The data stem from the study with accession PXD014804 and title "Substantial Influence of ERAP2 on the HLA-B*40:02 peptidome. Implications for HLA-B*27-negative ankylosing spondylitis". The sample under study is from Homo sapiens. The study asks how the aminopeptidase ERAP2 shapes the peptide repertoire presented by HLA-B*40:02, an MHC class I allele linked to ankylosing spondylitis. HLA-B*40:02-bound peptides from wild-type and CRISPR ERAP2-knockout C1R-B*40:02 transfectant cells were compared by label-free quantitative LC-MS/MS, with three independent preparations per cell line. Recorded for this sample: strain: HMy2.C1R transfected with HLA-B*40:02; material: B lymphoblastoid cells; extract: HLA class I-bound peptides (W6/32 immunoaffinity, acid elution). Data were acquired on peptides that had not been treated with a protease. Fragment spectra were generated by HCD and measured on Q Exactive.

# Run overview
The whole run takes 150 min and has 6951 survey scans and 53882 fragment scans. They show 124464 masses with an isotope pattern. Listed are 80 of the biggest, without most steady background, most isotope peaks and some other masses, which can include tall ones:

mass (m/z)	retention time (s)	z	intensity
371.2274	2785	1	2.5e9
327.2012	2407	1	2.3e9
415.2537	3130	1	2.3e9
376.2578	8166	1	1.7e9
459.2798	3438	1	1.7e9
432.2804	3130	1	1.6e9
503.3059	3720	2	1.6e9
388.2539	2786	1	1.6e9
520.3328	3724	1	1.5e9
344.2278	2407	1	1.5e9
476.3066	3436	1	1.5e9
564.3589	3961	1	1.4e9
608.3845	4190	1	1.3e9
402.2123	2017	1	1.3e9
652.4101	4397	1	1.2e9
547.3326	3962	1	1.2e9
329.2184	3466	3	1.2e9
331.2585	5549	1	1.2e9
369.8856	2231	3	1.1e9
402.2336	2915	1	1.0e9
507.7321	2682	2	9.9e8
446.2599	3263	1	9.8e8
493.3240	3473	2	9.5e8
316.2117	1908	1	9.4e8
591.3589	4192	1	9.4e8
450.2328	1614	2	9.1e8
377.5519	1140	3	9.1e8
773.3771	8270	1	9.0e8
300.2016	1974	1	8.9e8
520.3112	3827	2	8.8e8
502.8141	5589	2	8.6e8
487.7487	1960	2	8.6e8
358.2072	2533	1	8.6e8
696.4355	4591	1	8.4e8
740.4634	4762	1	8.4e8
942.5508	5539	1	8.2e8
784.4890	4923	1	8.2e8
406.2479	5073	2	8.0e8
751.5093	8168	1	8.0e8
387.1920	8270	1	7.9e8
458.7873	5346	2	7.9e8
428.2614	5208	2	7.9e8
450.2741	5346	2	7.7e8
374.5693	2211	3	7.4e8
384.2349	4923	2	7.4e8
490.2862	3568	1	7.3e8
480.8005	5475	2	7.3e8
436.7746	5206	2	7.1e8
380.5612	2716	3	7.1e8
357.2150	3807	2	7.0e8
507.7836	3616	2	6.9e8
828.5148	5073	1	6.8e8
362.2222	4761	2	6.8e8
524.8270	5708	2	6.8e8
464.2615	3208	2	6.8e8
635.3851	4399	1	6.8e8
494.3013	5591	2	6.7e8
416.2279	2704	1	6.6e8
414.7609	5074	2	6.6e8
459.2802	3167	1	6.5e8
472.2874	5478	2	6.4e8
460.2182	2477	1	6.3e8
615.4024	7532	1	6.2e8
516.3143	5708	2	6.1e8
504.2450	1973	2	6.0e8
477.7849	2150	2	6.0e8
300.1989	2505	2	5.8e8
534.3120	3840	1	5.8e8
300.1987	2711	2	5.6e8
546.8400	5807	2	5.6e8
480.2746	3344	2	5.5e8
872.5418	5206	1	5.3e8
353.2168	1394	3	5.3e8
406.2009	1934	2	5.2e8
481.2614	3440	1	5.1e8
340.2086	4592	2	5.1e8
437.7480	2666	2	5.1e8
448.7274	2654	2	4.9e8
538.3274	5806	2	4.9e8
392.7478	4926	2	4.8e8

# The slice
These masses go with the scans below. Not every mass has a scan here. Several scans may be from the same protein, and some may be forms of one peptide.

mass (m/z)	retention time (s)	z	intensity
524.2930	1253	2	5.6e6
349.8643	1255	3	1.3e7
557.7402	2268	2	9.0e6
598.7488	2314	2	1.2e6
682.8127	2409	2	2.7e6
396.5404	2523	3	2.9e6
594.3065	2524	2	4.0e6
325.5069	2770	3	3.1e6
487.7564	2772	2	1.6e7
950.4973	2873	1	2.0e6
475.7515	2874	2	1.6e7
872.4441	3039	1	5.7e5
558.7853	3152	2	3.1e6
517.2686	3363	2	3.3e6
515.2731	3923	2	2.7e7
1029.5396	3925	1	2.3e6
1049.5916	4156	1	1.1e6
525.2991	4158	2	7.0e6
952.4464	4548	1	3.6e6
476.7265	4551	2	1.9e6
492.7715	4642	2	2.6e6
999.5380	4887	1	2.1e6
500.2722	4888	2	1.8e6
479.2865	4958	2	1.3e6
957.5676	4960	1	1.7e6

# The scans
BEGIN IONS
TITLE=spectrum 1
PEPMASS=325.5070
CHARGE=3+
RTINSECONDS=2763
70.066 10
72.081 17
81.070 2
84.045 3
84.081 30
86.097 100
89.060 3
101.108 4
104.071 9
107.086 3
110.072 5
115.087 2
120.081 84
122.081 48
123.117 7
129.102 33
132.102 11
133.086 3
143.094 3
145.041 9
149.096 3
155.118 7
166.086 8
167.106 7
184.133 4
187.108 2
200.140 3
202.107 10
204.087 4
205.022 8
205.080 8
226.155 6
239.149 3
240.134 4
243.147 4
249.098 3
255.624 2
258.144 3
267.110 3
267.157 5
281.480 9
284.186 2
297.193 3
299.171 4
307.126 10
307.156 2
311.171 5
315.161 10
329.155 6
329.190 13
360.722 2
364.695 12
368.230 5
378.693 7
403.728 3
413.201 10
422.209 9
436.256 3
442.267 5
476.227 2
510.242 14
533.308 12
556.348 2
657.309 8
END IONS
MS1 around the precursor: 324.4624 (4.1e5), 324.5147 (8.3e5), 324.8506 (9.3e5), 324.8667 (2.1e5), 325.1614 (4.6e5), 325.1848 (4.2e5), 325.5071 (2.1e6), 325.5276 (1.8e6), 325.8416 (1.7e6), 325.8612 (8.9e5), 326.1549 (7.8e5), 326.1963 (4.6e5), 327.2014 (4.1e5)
Peptide matches:
  SERHFVSL	fairly confident
Matched peaks: imm(V) 72.081, imm(E-18) 84.045, imm(L/I) 86.097, imm(H) 110.072, imm(F) 120.081, y1 132.102, int. VS 187.108, b4^2+ 255.624, b5^2+ 329.155, b6^2+ 378.693, b7-18^2+ 413.201, b7^2+ 422.209, b4 510.242, b5 657.309

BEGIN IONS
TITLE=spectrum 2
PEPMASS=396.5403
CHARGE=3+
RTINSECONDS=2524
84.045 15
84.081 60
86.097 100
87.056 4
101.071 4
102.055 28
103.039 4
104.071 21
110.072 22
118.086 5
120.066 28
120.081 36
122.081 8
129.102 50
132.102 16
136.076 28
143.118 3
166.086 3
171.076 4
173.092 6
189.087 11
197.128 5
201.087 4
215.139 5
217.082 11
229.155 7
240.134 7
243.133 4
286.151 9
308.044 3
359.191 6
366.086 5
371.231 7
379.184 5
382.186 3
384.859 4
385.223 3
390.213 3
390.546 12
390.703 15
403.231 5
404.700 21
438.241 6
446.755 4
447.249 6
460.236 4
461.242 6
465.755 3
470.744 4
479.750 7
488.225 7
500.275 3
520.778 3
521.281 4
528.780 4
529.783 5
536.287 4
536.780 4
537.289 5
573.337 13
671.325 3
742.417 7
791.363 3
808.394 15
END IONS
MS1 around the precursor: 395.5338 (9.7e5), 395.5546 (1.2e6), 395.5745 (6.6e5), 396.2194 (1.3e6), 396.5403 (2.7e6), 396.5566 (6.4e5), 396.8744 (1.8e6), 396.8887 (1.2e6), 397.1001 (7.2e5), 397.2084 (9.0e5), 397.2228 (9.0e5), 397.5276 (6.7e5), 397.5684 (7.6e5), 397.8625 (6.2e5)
Peptide matches:
  KEIENGHIFT	confident
Matched peaks: imm(E-18) 84.045, imm(K-17) 84.081, imm(L/I) 86.097, imm(N) 87.056, y1-18 102.055, imm(H) 110.072, y1 120.066, imm(F) 120.081, b2-18 240.134, b3 371.231, b7^2+ 404.700, b8^2+ 461.242, b4 500.275, b6 671.325, b7-17 791.363, b7 808.394

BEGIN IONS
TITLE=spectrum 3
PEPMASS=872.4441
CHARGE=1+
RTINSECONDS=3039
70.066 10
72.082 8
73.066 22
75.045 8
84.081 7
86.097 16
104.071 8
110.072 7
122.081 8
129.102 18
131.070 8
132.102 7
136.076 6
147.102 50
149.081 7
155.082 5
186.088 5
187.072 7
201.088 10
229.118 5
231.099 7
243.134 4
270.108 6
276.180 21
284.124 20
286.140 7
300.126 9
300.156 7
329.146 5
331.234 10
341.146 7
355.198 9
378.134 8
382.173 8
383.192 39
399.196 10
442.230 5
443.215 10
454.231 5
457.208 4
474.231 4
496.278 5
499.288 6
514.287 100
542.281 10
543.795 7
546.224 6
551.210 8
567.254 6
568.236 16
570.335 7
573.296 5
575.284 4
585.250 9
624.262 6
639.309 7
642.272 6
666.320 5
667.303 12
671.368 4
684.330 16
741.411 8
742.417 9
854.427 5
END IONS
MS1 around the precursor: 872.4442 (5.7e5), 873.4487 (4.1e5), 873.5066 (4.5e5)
Peptide matches:
  GEVNGQVGL	confident
Matched peaks: imm(V) 72.082, imm(L/I) 86.097, y1 132.102, b2 187.072, b3 286.140, b4-18 382.173, b5 457.208, b6-18 567.254, b6-17 568.236, b7-18 666.320, b7-17 667.303, b7 684.330

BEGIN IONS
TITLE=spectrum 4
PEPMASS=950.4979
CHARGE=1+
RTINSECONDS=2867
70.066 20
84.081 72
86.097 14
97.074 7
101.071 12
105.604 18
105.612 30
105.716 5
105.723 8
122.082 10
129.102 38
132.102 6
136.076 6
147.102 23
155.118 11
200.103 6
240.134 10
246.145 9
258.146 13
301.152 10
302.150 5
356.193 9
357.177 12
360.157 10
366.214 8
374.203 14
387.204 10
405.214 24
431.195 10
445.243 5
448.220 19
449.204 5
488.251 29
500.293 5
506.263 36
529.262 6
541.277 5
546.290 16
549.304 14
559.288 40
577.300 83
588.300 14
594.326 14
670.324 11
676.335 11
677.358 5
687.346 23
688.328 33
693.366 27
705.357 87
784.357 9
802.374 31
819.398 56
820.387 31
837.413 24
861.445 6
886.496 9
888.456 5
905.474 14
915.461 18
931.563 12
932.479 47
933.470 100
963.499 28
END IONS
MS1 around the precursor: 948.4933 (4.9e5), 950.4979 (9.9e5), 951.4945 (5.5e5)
Peptide matches:
  KEFTAQNL	confident
Matched peaks: imm(K-17) 84.081, imm(L/I) 86.097, imm(Q) 101.071, y1 132.102, int. AQ 200.103, y2 246.145, b2 258.146, int. TAQ 301.152, y3-18 356.193, y3 374.203, b3 405.214, y4 445.243, int. FTAQ 448.220, int. EFTA 449.204, b4-18 488.251, b4 506.263, y5-17 529.262, y5 546.290, a5 549.304, b5-18 559.288, b5 577.300, y6-17 676.335, b6-18 687.346, b6-17 688.328, y6 693.366, b6 705.357, b7-17 802.374, b7 819.398, precursor-18 932.479, precursor-17 933.470

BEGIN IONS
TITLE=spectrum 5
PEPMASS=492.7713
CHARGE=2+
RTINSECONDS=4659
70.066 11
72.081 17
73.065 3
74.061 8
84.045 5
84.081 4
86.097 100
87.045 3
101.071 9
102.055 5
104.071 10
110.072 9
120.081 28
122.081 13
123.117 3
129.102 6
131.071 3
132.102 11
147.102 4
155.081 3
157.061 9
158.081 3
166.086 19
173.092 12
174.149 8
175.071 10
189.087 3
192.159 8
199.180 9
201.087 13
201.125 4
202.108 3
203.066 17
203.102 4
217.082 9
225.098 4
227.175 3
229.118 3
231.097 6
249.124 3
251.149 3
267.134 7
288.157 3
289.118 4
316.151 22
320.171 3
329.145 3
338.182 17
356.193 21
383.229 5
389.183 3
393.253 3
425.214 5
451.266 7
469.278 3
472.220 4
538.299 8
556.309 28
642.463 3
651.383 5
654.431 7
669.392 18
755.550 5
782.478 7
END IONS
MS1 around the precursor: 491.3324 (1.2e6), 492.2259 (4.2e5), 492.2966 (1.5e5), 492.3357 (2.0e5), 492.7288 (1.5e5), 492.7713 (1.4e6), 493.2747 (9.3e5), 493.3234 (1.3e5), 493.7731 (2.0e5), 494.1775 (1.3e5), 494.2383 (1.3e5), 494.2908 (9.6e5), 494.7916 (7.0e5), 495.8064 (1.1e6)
Peptide matches:
  SDLISIHSL	confident
Matched peaks: imm(L/I) 86.097, imm(H) 110.072, y1 132.102, a2 175.071, int. LI-28 199.180, y2-18 201.125, b2 203.066, int. HS 225.098, int. LI 227.175, int. DL 229.118, int. IH 251.149, a3 288.157, b3 316.151, y3-18 338.182, y3 356.193, int. SIHS 425.214, y4-18 451.266, y4 469.278, y5-18 538.299, y5 556.309, y6-18 651.383, y6 669.392, y7 782.478

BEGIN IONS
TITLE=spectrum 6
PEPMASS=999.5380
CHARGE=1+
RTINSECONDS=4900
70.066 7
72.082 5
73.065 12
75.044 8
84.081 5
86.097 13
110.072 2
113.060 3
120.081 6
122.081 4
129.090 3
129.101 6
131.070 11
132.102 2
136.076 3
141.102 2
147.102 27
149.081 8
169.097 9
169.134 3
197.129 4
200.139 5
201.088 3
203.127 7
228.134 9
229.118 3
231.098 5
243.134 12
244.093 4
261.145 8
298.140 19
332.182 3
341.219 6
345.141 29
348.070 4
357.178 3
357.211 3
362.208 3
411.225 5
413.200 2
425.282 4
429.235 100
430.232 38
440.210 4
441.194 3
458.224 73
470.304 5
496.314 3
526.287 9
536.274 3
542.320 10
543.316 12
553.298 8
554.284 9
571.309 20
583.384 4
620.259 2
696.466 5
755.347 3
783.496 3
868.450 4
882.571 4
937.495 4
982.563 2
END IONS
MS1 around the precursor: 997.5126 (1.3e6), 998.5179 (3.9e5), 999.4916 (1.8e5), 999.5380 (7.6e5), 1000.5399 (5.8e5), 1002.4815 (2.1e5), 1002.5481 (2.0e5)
Peptide matches:
  TENIIPAEI	confident
Matched peaks: imm(P) 70.066, imm(L/I) 86.097, y1 132.102, int. PA-28 141.102, int. PA 169.097, int. NI-28 200.139, int. AE 201.088, int. NI 228.134, b2 231.098, y2-18 243.134, int. EN 244.093, y2 261.145, int. PAE 298.140, y3 332.182, int. NII 341.219, b3 345.141, int. ENI 357.178, y4-18 411.225, y4 429.235, a4 430.232, b4-18 440.210, b4-17 441.194, b4 458.224, y5 542.320, a5 543.316, b5-18 553.298, b5-17 554.284, b5 571.309, b8 868.450

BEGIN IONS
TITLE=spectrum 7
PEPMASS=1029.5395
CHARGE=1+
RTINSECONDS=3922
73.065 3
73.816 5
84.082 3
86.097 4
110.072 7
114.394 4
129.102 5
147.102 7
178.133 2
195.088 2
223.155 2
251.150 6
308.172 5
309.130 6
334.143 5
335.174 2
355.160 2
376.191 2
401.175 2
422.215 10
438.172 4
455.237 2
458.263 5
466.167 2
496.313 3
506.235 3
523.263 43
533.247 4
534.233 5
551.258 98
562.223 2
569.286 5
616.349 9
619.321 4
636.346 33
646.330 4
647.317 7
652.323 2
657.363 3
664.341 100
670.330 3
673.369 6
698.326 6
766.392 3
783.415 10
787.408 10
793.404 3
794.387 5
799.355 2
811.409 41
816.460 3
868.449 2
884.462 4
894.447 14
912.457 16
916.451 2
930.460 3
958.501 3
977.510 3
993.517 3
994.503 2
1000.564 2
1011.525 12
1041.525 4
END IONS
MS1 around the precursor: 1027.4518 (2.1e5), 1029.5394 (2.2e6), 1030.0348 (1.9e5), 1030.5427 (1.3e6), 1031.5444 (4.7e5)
Peptide matches:
  IENGHIFTV	confident
Matched peaks: imm(L/I) 86.097, imm(H) 110.072, int. GH 195.088, int. HI-28 223.155, int. HI 251.150, int. GHI 308.172, int. NGH 309.130, int. NGHI 422.215, int. ENGH 438.172, int. GHIF 455.237, a5 523.263, b5-18 533.247, b5-17 534.233, b5 551.258, y5 616.349, a6 636.346, b6-18 646.330, b6-17 647.317, b6 664.341, y6 673.369, a7 783.415, y7 787.408, b7-18 793.404, b7-17 794.387, b7 811.409, a8 884.462, b8-18 894.447, b8 912.457, y8 916.451, precursor-18 1011.525

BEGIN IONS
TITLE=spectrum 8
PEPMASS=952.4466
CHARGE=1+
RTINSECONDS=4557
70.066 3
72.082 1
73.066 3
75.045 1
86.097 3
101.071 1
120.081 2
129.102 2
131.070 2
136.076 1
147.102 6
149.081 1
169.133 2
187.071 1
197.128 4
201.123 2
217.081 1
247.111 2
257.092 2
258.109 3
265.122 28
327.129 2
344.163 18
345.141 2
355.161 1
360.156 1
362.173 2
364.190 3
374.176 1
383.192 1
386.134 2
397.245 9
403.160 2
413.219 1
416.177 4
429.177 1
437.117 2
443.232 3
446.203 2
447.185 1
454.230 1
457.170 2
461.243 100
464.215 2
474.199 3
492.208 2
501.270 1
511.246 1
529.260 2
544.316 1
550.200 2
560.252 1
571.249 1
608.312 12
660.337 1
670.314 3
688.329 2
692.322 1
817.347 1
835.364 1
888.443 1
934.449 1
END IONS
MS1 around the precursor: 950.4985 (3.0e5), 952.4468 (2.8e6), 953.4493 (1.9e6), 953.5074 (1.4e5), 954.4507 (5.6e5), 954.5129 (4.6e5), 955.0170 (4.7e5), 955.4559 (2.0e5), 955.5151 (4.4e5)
Peptide matches:
  GEASFPVM[+15.9949]V	confident
Matched peaks: imm(P) 70.066, imm(V) 72.082, imm(F) 120.081, int. PV-28 169.133, b2 187.071, int. PV 197.128, y2-64 201.123, y2-18 247.111, b3 258.109, y2 265.122, b4-18 327.129, int. PVM[+15.9949] 344.163, b4 345.141, y3 364.190, y4-64 397.245, y4-18 443.232, y4 461.243, a5 464.215, b5-18 474.199, b5 492.208, y5-64 544.316, b6-18 571.249, y5 608.312, a7 660.337, b7-18 670.314, b7 688.329, b8 835.364, precursor-64 888.443

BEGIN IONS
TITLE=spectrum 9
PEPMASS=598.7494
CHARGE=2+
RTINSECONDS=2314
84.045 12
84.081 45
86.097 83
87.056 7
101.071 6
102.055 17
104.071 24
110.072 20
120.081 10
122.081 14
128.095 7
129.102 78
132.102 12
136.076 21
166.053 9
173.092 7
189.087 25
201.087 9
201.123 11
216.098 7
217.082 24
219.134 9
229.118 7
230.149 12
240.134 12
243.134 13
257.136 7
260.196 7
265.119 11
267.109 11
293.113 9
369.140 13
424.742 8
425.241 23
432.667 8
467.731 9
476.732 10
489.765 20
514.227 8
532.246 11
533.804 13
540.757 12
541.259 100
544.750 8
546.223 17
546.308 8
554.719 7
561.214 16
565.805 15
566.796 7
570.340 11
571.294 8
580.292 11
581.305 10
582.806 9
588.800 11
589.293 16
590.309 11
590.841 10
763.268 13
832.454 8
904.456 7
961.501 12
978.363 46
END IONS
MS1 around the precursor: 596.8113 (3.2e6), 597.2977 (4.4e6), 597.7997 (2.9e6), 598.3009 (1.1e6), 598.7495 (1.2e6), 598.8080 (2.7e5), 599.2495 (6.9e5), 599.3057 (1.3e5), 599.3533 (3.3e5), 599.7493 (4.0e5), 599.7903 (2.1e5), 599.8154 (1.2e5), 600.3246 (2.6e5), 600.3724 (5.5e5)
Peptide matches:
  HEFM[+15.9949]SDTNLS	confident
Matched peaks: imm(E-18) 84.045, imm(L/I) 86.097, imm(N) 87.056, imm(E) 102.055, imm(H) 110.072, imm(F) 120.081, y2-18 201.123, y2 219.134, b2 267.109, b7^2+ 432.667, b9^2+ 546.223, b4 561.214, b6 763.268, b8 978.363

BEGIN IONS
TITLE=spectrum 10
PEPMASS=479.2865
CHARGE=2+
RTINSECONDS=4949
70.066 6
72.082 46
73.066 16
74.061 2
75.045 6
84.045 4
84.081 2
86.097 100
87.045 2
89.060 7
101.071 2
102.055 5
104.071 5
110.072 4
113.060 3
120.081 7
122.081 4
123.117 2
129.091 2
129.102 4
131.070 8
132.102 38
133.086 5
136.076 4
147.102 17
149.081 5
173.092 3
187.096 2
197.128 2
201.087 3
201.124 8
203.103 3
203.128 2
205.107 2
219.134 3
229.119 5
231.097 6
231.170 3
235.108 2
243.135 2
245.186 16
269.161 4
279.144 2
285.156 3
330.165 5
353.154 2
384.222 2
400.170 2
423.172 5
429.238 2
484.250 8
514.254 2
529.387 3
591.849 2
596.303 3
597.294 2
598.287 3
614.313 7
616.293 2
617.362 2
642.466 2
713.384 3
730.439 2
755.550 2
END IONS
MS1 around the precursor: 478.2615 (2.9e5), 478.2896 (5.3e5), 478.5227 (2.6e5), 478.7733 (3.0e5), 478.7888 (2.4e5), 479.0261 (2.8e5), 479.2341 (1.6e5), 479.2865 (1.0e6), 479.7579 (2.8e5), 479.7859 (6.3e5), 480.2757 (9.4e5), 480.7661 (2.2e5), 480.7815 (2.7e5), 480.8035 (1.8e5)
Peptide matches:
  TEVVQGVLL	fairly confident
  IDISGQVIL	doubtful
Matched peaks under the best match: imm(V) 72.082, a1 74.061, imm(E-18) 84.045, imm(L/I) 86.097, imm(Q) 101.071, imm(E) 102.055, y1 132.102, int. EV-28 201.124, a2 203.103, int. EV 229.119, b2 231.097, y2 245.186, int. VQG 285.156, b3 330.165, int. VVQG 384.222, b4 429.238, b6-18 596.303, b6-17 597.294, b6 614.313, b7 713.384

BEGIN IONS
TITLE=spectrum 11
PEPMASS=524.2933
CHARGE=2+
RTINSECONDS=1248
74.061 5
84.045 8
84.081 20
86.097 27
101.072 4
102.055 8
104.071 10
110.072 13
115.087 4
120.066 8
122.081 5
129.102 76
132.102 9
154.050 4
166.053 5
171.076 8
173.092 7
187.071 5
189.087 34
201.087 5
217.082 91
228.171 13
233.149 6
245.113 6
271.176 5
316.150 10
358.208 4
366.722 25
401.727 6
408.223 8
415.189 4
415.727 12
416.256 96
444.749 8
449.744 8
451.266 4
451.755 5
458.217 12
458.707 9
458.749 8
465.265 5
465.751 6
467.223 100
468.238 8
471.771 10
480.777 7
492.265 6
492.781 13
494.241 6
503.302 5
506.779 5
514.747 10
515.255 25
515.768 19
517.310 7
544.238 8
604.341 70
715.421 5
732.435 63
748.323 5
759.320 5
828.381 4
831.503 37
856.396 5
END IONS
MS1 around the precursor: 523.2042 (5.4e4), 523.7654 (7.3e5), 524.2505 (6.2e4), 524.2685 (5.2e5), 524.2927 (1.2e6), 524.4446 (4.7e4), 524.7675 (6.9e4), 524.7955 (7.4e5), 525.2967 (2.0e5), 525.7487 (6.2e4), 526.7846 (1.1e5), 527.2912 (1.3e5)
Peptide matches:
  SEVKSRQTL	confident
Matched peaks: imm(T) 74.061, imm(E-18) 84.045, imm(K-17) 84.081, imm(L/I) 86.097, imm(Q) 101.072, imm(E) 102.055, y1 132.102, a2 189.087, b2 217.082, int. VK 228.171, y2 233.149, b3 316.150, y6-17^2+ 358.208, y6^2+ 366.722, b7^2+ 408.223, y7^2+ 416.256, b8-18^2+ 449.744, b8^2+ 458.749, y8-18^2+ 471.771, y8^2+ 480.777, y4 517.310, y5 604.341, y6 732.435, y7 831.503

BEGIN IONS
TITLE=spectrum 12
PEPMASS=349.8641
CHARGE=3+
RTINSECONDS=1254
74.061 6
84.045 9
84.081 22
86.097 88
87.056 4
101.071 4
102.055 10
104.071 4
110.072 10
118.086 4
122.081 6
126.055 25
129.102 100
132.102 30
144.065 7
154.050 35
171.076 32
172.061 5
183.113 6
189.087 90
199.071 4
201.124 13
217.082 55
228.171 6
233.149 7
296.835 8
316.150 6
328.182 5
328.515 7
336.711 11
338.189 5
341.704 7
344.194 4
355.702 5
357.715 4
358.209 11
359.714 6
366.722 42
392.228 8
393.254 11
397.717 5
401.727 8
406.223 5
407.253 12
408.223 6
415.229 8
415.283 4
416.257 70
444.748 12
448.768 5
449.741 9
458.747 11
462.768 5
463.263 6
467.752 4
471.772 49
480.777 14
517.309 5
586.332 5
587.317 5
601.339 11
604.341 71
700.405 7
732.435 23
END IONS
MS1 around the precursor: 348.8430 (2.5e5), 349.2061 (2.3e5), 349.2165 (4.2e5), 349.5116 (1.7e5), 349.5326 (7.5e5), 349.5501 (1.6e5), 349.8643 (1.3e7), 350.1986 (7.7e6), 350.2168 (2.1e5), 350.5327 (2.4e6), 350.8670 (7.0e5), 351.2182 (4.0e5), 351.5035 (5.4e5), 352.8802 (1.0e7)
Same neutral mass as scan 11, at another charge and at about the same time. Recurring here: scan 11's y1, y2, y4, y5, y6, y6^2+, y7^2+ and y8^2+.
Peptide matches:
  SEVKSRQTL	confident
Matched peaks: imm(T) 74.061, imm(E-18) 84.045, imm(K-17) 84.081, imm(L/I) 86.097, imm(Q) 101.071, imm(E) 102.055, y1 132.102, a2 189.087, b2-18 199.071, b2 217.082, int. VK 228.171, y2 233.149, b3 316.150, b6^2+ 344.194, y6-18^2+ 357.715, y6-17^2+ 358.209, y6^2+ 366.722, y7-18^2+ 407.253, b7^2+ 408.223, y7^2+ 416.257, b8-18^2+ 449.741, b8^2+ 458.747, y8-18^2+ 471.772, y8^2+ 480.777, y4 517.309, y5-18 586.332, y5-17 587.317, y5 604.341, y6 732.435

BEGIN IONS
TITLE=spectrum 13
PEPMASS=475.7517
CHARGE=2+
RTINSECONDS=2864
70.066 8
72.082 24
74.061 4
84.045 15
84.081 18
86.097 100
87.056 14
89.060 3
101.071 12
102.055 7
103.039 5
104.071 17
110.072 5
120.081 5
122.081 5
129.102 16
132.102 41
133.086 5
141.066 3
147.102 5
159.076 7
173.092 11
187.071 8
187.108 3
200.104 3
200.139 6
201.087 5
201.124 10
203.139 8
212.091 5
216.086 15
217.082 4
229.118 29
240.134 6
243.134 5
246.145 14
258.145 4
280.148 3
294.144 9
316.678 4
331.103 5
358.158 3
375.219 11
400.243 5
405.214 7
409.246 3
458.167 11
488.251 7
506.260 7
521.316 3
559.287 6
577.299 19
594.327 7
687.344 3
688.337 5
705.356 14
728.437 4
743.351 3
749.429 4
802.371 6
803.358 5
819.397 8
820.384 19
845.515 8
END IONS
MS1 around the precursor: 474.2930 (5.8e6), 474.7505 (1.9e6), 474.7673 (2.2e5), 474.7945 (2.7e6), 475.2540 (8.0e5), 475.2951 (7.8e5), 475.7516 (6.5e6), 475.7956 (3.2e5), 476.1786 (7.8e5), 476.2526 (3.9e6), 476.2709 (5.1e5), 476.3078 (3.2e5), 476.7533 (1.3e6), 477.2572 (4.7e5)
Same neutral mass as scan 4, in a different charge state and at about the same time. Shared peaks include scan 4's b2, b3, b4, b5, b6, b7, y1 and y2.
Peptide matches:
  KEFTAQNL	confident
Matched peaks: imm(T) 74.061, imm(E-18) 84.045, imm(K-17) 84.081, imm(L/I) 86.097, imm(N) 87.056, imm(Q) 101.071, imm(E) 102.055, imm(F) 120.081, y1 132.102, int. TA 173.092, int. AQ 200.104, y2-17 229.118, b2-18 240.134, y2 246.145, b2 258.145, b5-18^2+ 280.148, b3 405.214, b4-18 488.251, b4 506.260, b5-18 559.287, b5 577.299, b6-18 687.344, b6-17 688.337, b6 705.356, b7-17 802.371, b7 819.397

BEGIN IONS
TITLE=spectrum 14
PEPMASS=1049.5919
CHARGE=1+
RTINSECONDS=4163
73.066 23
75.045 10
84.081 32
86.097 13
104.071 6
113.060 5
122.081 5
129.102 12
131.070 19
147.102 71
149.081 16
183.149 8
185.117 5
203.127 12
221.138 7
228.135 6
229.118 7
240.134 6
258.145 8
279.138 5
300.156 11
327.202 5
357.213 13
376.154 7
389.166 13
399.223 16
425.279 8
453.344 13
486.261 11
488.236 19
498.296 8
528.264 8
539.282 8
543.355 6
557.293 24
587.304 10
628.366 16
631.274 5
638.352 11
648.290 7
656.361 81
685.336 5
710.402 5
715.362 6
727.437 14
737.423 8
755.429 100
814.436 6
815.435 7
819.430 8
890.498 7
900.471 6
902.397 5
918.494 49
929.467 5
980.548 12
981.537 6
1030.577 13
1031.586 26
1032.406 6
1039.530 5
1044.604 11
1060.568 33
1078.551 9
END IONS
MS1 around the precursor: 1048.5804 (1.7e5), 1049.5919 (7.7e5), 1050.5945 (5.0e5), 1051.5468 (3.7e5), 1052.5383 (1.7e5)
Peptide matches:
  KEVEAVVYL	confident
Matched peaks: imm(K-17) 84.081, imm(L/I) 86.097, b2 258.145, int. VEA 300.156, b3 357.213, int. VEAV 399.223, b4 486.261, b5-18 539.282, b5 557.293, a6 628.366, b6-18 638.352, b6 656.361, a7 727.437, b7-18 737.423, b7 755.429, a8 890.498, b8 918.494, precursor-18 1031.586

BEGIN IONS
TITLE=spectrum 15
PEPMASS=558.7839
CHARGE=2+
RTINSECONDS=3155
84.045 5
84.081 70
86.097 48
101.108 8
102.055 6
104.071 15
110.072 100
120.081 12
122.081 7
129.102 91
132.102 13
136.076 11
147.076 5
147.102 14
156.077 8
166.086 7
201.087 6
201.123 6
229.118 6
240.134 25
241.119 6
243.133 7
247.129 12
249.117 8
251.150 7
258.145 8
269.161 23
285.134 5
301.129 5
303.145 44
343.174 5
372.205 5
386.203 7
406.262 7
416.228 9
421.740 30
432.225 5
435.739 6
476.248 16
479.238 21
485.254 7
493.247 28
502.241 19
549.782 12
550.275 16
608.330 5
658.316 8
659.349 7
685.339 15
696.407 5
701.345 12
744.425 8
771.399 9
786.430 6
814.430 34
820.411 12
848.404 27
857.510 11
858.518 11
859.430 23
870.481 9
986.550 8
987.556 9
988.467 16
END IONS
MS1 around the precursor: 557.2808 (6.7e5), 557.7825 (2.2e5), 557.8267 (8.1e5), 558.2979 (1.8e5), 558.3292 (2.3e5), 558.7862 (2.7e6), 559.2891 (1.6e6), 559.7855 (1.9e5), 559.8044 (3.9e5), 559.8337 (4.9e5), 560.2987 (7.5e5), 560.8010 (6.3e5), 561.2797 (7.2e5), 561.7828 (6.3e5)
Peptide matches:
  KEAESGVIHF	fairly confident
Matched peaks: imm(E-18) 84.045, imm(K-17) 84.081, imm(L/I) 86.097, a1 101.108, imm(E) 102.055, imm(H) 110.072, imm(F) 120.081, y1 166.086, b2-18 240.134, b2-17 241.119, b2 258.145, y2-18 285.134, y2 303.145, y3 416.228, b9^2+ 476.248, precursor-18^2+ 549.782, precursor-17^2+ 550.275, y6 659.349, b7 701.345, a8 786.430, b8 814.430, y8 859.430, y9 988.467

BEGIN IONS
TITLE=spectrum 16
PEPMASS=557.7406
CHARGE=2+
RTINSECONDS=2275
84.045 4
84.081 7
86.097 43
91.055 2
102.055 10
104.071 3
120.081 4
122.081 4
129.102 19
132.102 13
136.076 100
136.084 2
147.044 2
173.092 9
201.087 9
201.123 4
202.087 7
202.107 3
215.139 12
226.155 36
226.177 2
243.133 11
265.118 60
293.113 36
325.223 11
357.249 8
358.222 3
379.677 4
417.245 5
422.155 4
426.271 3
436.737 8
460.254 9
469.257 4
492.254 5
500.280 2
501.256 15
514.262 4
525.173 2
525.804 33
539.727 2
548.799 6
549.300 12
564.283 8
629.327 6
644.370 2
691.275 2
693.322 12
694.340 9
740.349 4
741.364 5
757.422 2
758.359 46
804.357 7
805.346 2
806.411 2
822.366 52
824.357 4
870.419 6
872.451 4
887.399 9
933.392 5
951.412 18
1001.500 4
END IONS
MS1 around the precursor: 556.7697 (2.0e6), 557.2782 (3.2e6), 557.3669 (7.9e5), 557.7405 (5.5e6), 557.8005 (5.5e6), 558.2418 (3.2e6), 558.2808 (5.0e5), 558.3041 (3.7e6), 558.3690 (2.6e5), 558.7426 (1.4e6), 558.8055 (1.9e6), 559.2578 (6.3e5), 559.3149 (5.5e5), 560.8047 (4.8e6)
Peptide matches:
  YEEEM[+15.9949]REL	confident
Matched peaks: imm(E-18) 84.045, imm(L/I) 86.097, imm(E) 102.055, y1 132.102, imm(Y) 136.076, y2-18 243.133, a2 265.118, b2 293.113, y3 417.245, b3 422.155, y4-64 500.280, y4 564.283, y5-64 629.327, y5 693.322, y6-18 804.357, y6-17 805.346, y6 822.366, y7-18 933.392, y7 951.412

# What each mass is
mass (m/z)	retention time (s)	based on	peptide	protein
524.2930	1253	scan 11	SEVKSRQTL	LY75
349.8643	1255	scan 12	SEVKSRQTL	LY75
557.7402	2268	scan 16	YEEEM[+15.9949]REL	VIM
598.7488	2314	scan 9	HEFM[+15.9949]SDTNLS	DOCK2
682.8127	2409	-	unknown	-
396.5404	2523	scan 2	KEIENGHIFT	CUL3
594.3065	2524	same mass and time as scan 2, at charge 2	KEIENGHIFT	CUL3
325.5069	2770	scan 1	SERHFVSL	LY75
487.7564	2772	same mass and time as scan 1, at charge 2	SERHFVSL	LY75
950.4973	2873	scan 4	KEFTAQNL	EIF3H
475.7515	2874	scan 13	KEFTAQNL	EIF3H
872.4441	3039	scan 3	GEVNGQVGL	ITSN1
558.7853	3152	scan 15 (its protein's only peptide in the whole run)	KEAESGVIHF	ZBED4 (rests on one peptide)
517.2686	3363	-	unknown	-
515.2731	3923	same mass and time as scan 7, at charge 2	IENGHIFTV	CUL3
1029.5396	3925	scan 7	IENGHIFTV	CUL3
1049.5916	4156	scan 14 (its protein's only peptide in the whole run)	KEVEAVVYL	DPH1 (rests on one peptide)
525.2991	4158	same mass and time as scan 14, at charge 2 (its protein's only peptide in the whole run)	KEVEAVVYL	DPH1 (rests on one peptide)
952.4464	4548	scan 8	GEASFPVM[+15.9949]V	TCAF1
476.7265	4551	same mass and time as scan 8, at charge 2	GEASFPVM[+15.9949]V	TCAF1
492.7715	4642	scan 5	SDLISIHSL	LY75
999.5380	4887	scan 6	TENIIPAEI	DOCK2
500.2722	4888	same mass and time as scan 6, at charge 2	TENIIPAEI	DOCK2
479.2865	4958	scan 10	TEVVQGVLL	EIF3H
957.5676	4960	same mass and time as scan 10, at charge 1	TEVVQGVLL	EIF3H

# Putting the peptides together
- Scans 1, 5, 11 and 12: 3 peptides of Lymphocyte antigen 75 (LY75, O60449). These scans cover residues 394-402, 1081-1088 and 1093-1101 of its 1722 residues.
- Scans 2 and 7: 2 peptides of Cullin-3 (CUL3, Q13618). These scans cover residues 651-661 of its 768 residues.
- Scans 4, 10 and 13: 2 peptides of Eukaryotic translation initiation factor 3 subunit H (EIF3H, O15372). These scans cover residues 60-68 and 331-338 of its 352 residues.
- Scans 6 and 9: 2 peptides of Dedicator of cytokinesis protein 2 (DOCK2, Q92608). These scans cover residues 77-85 and 1727-1736 of its 1830 residues.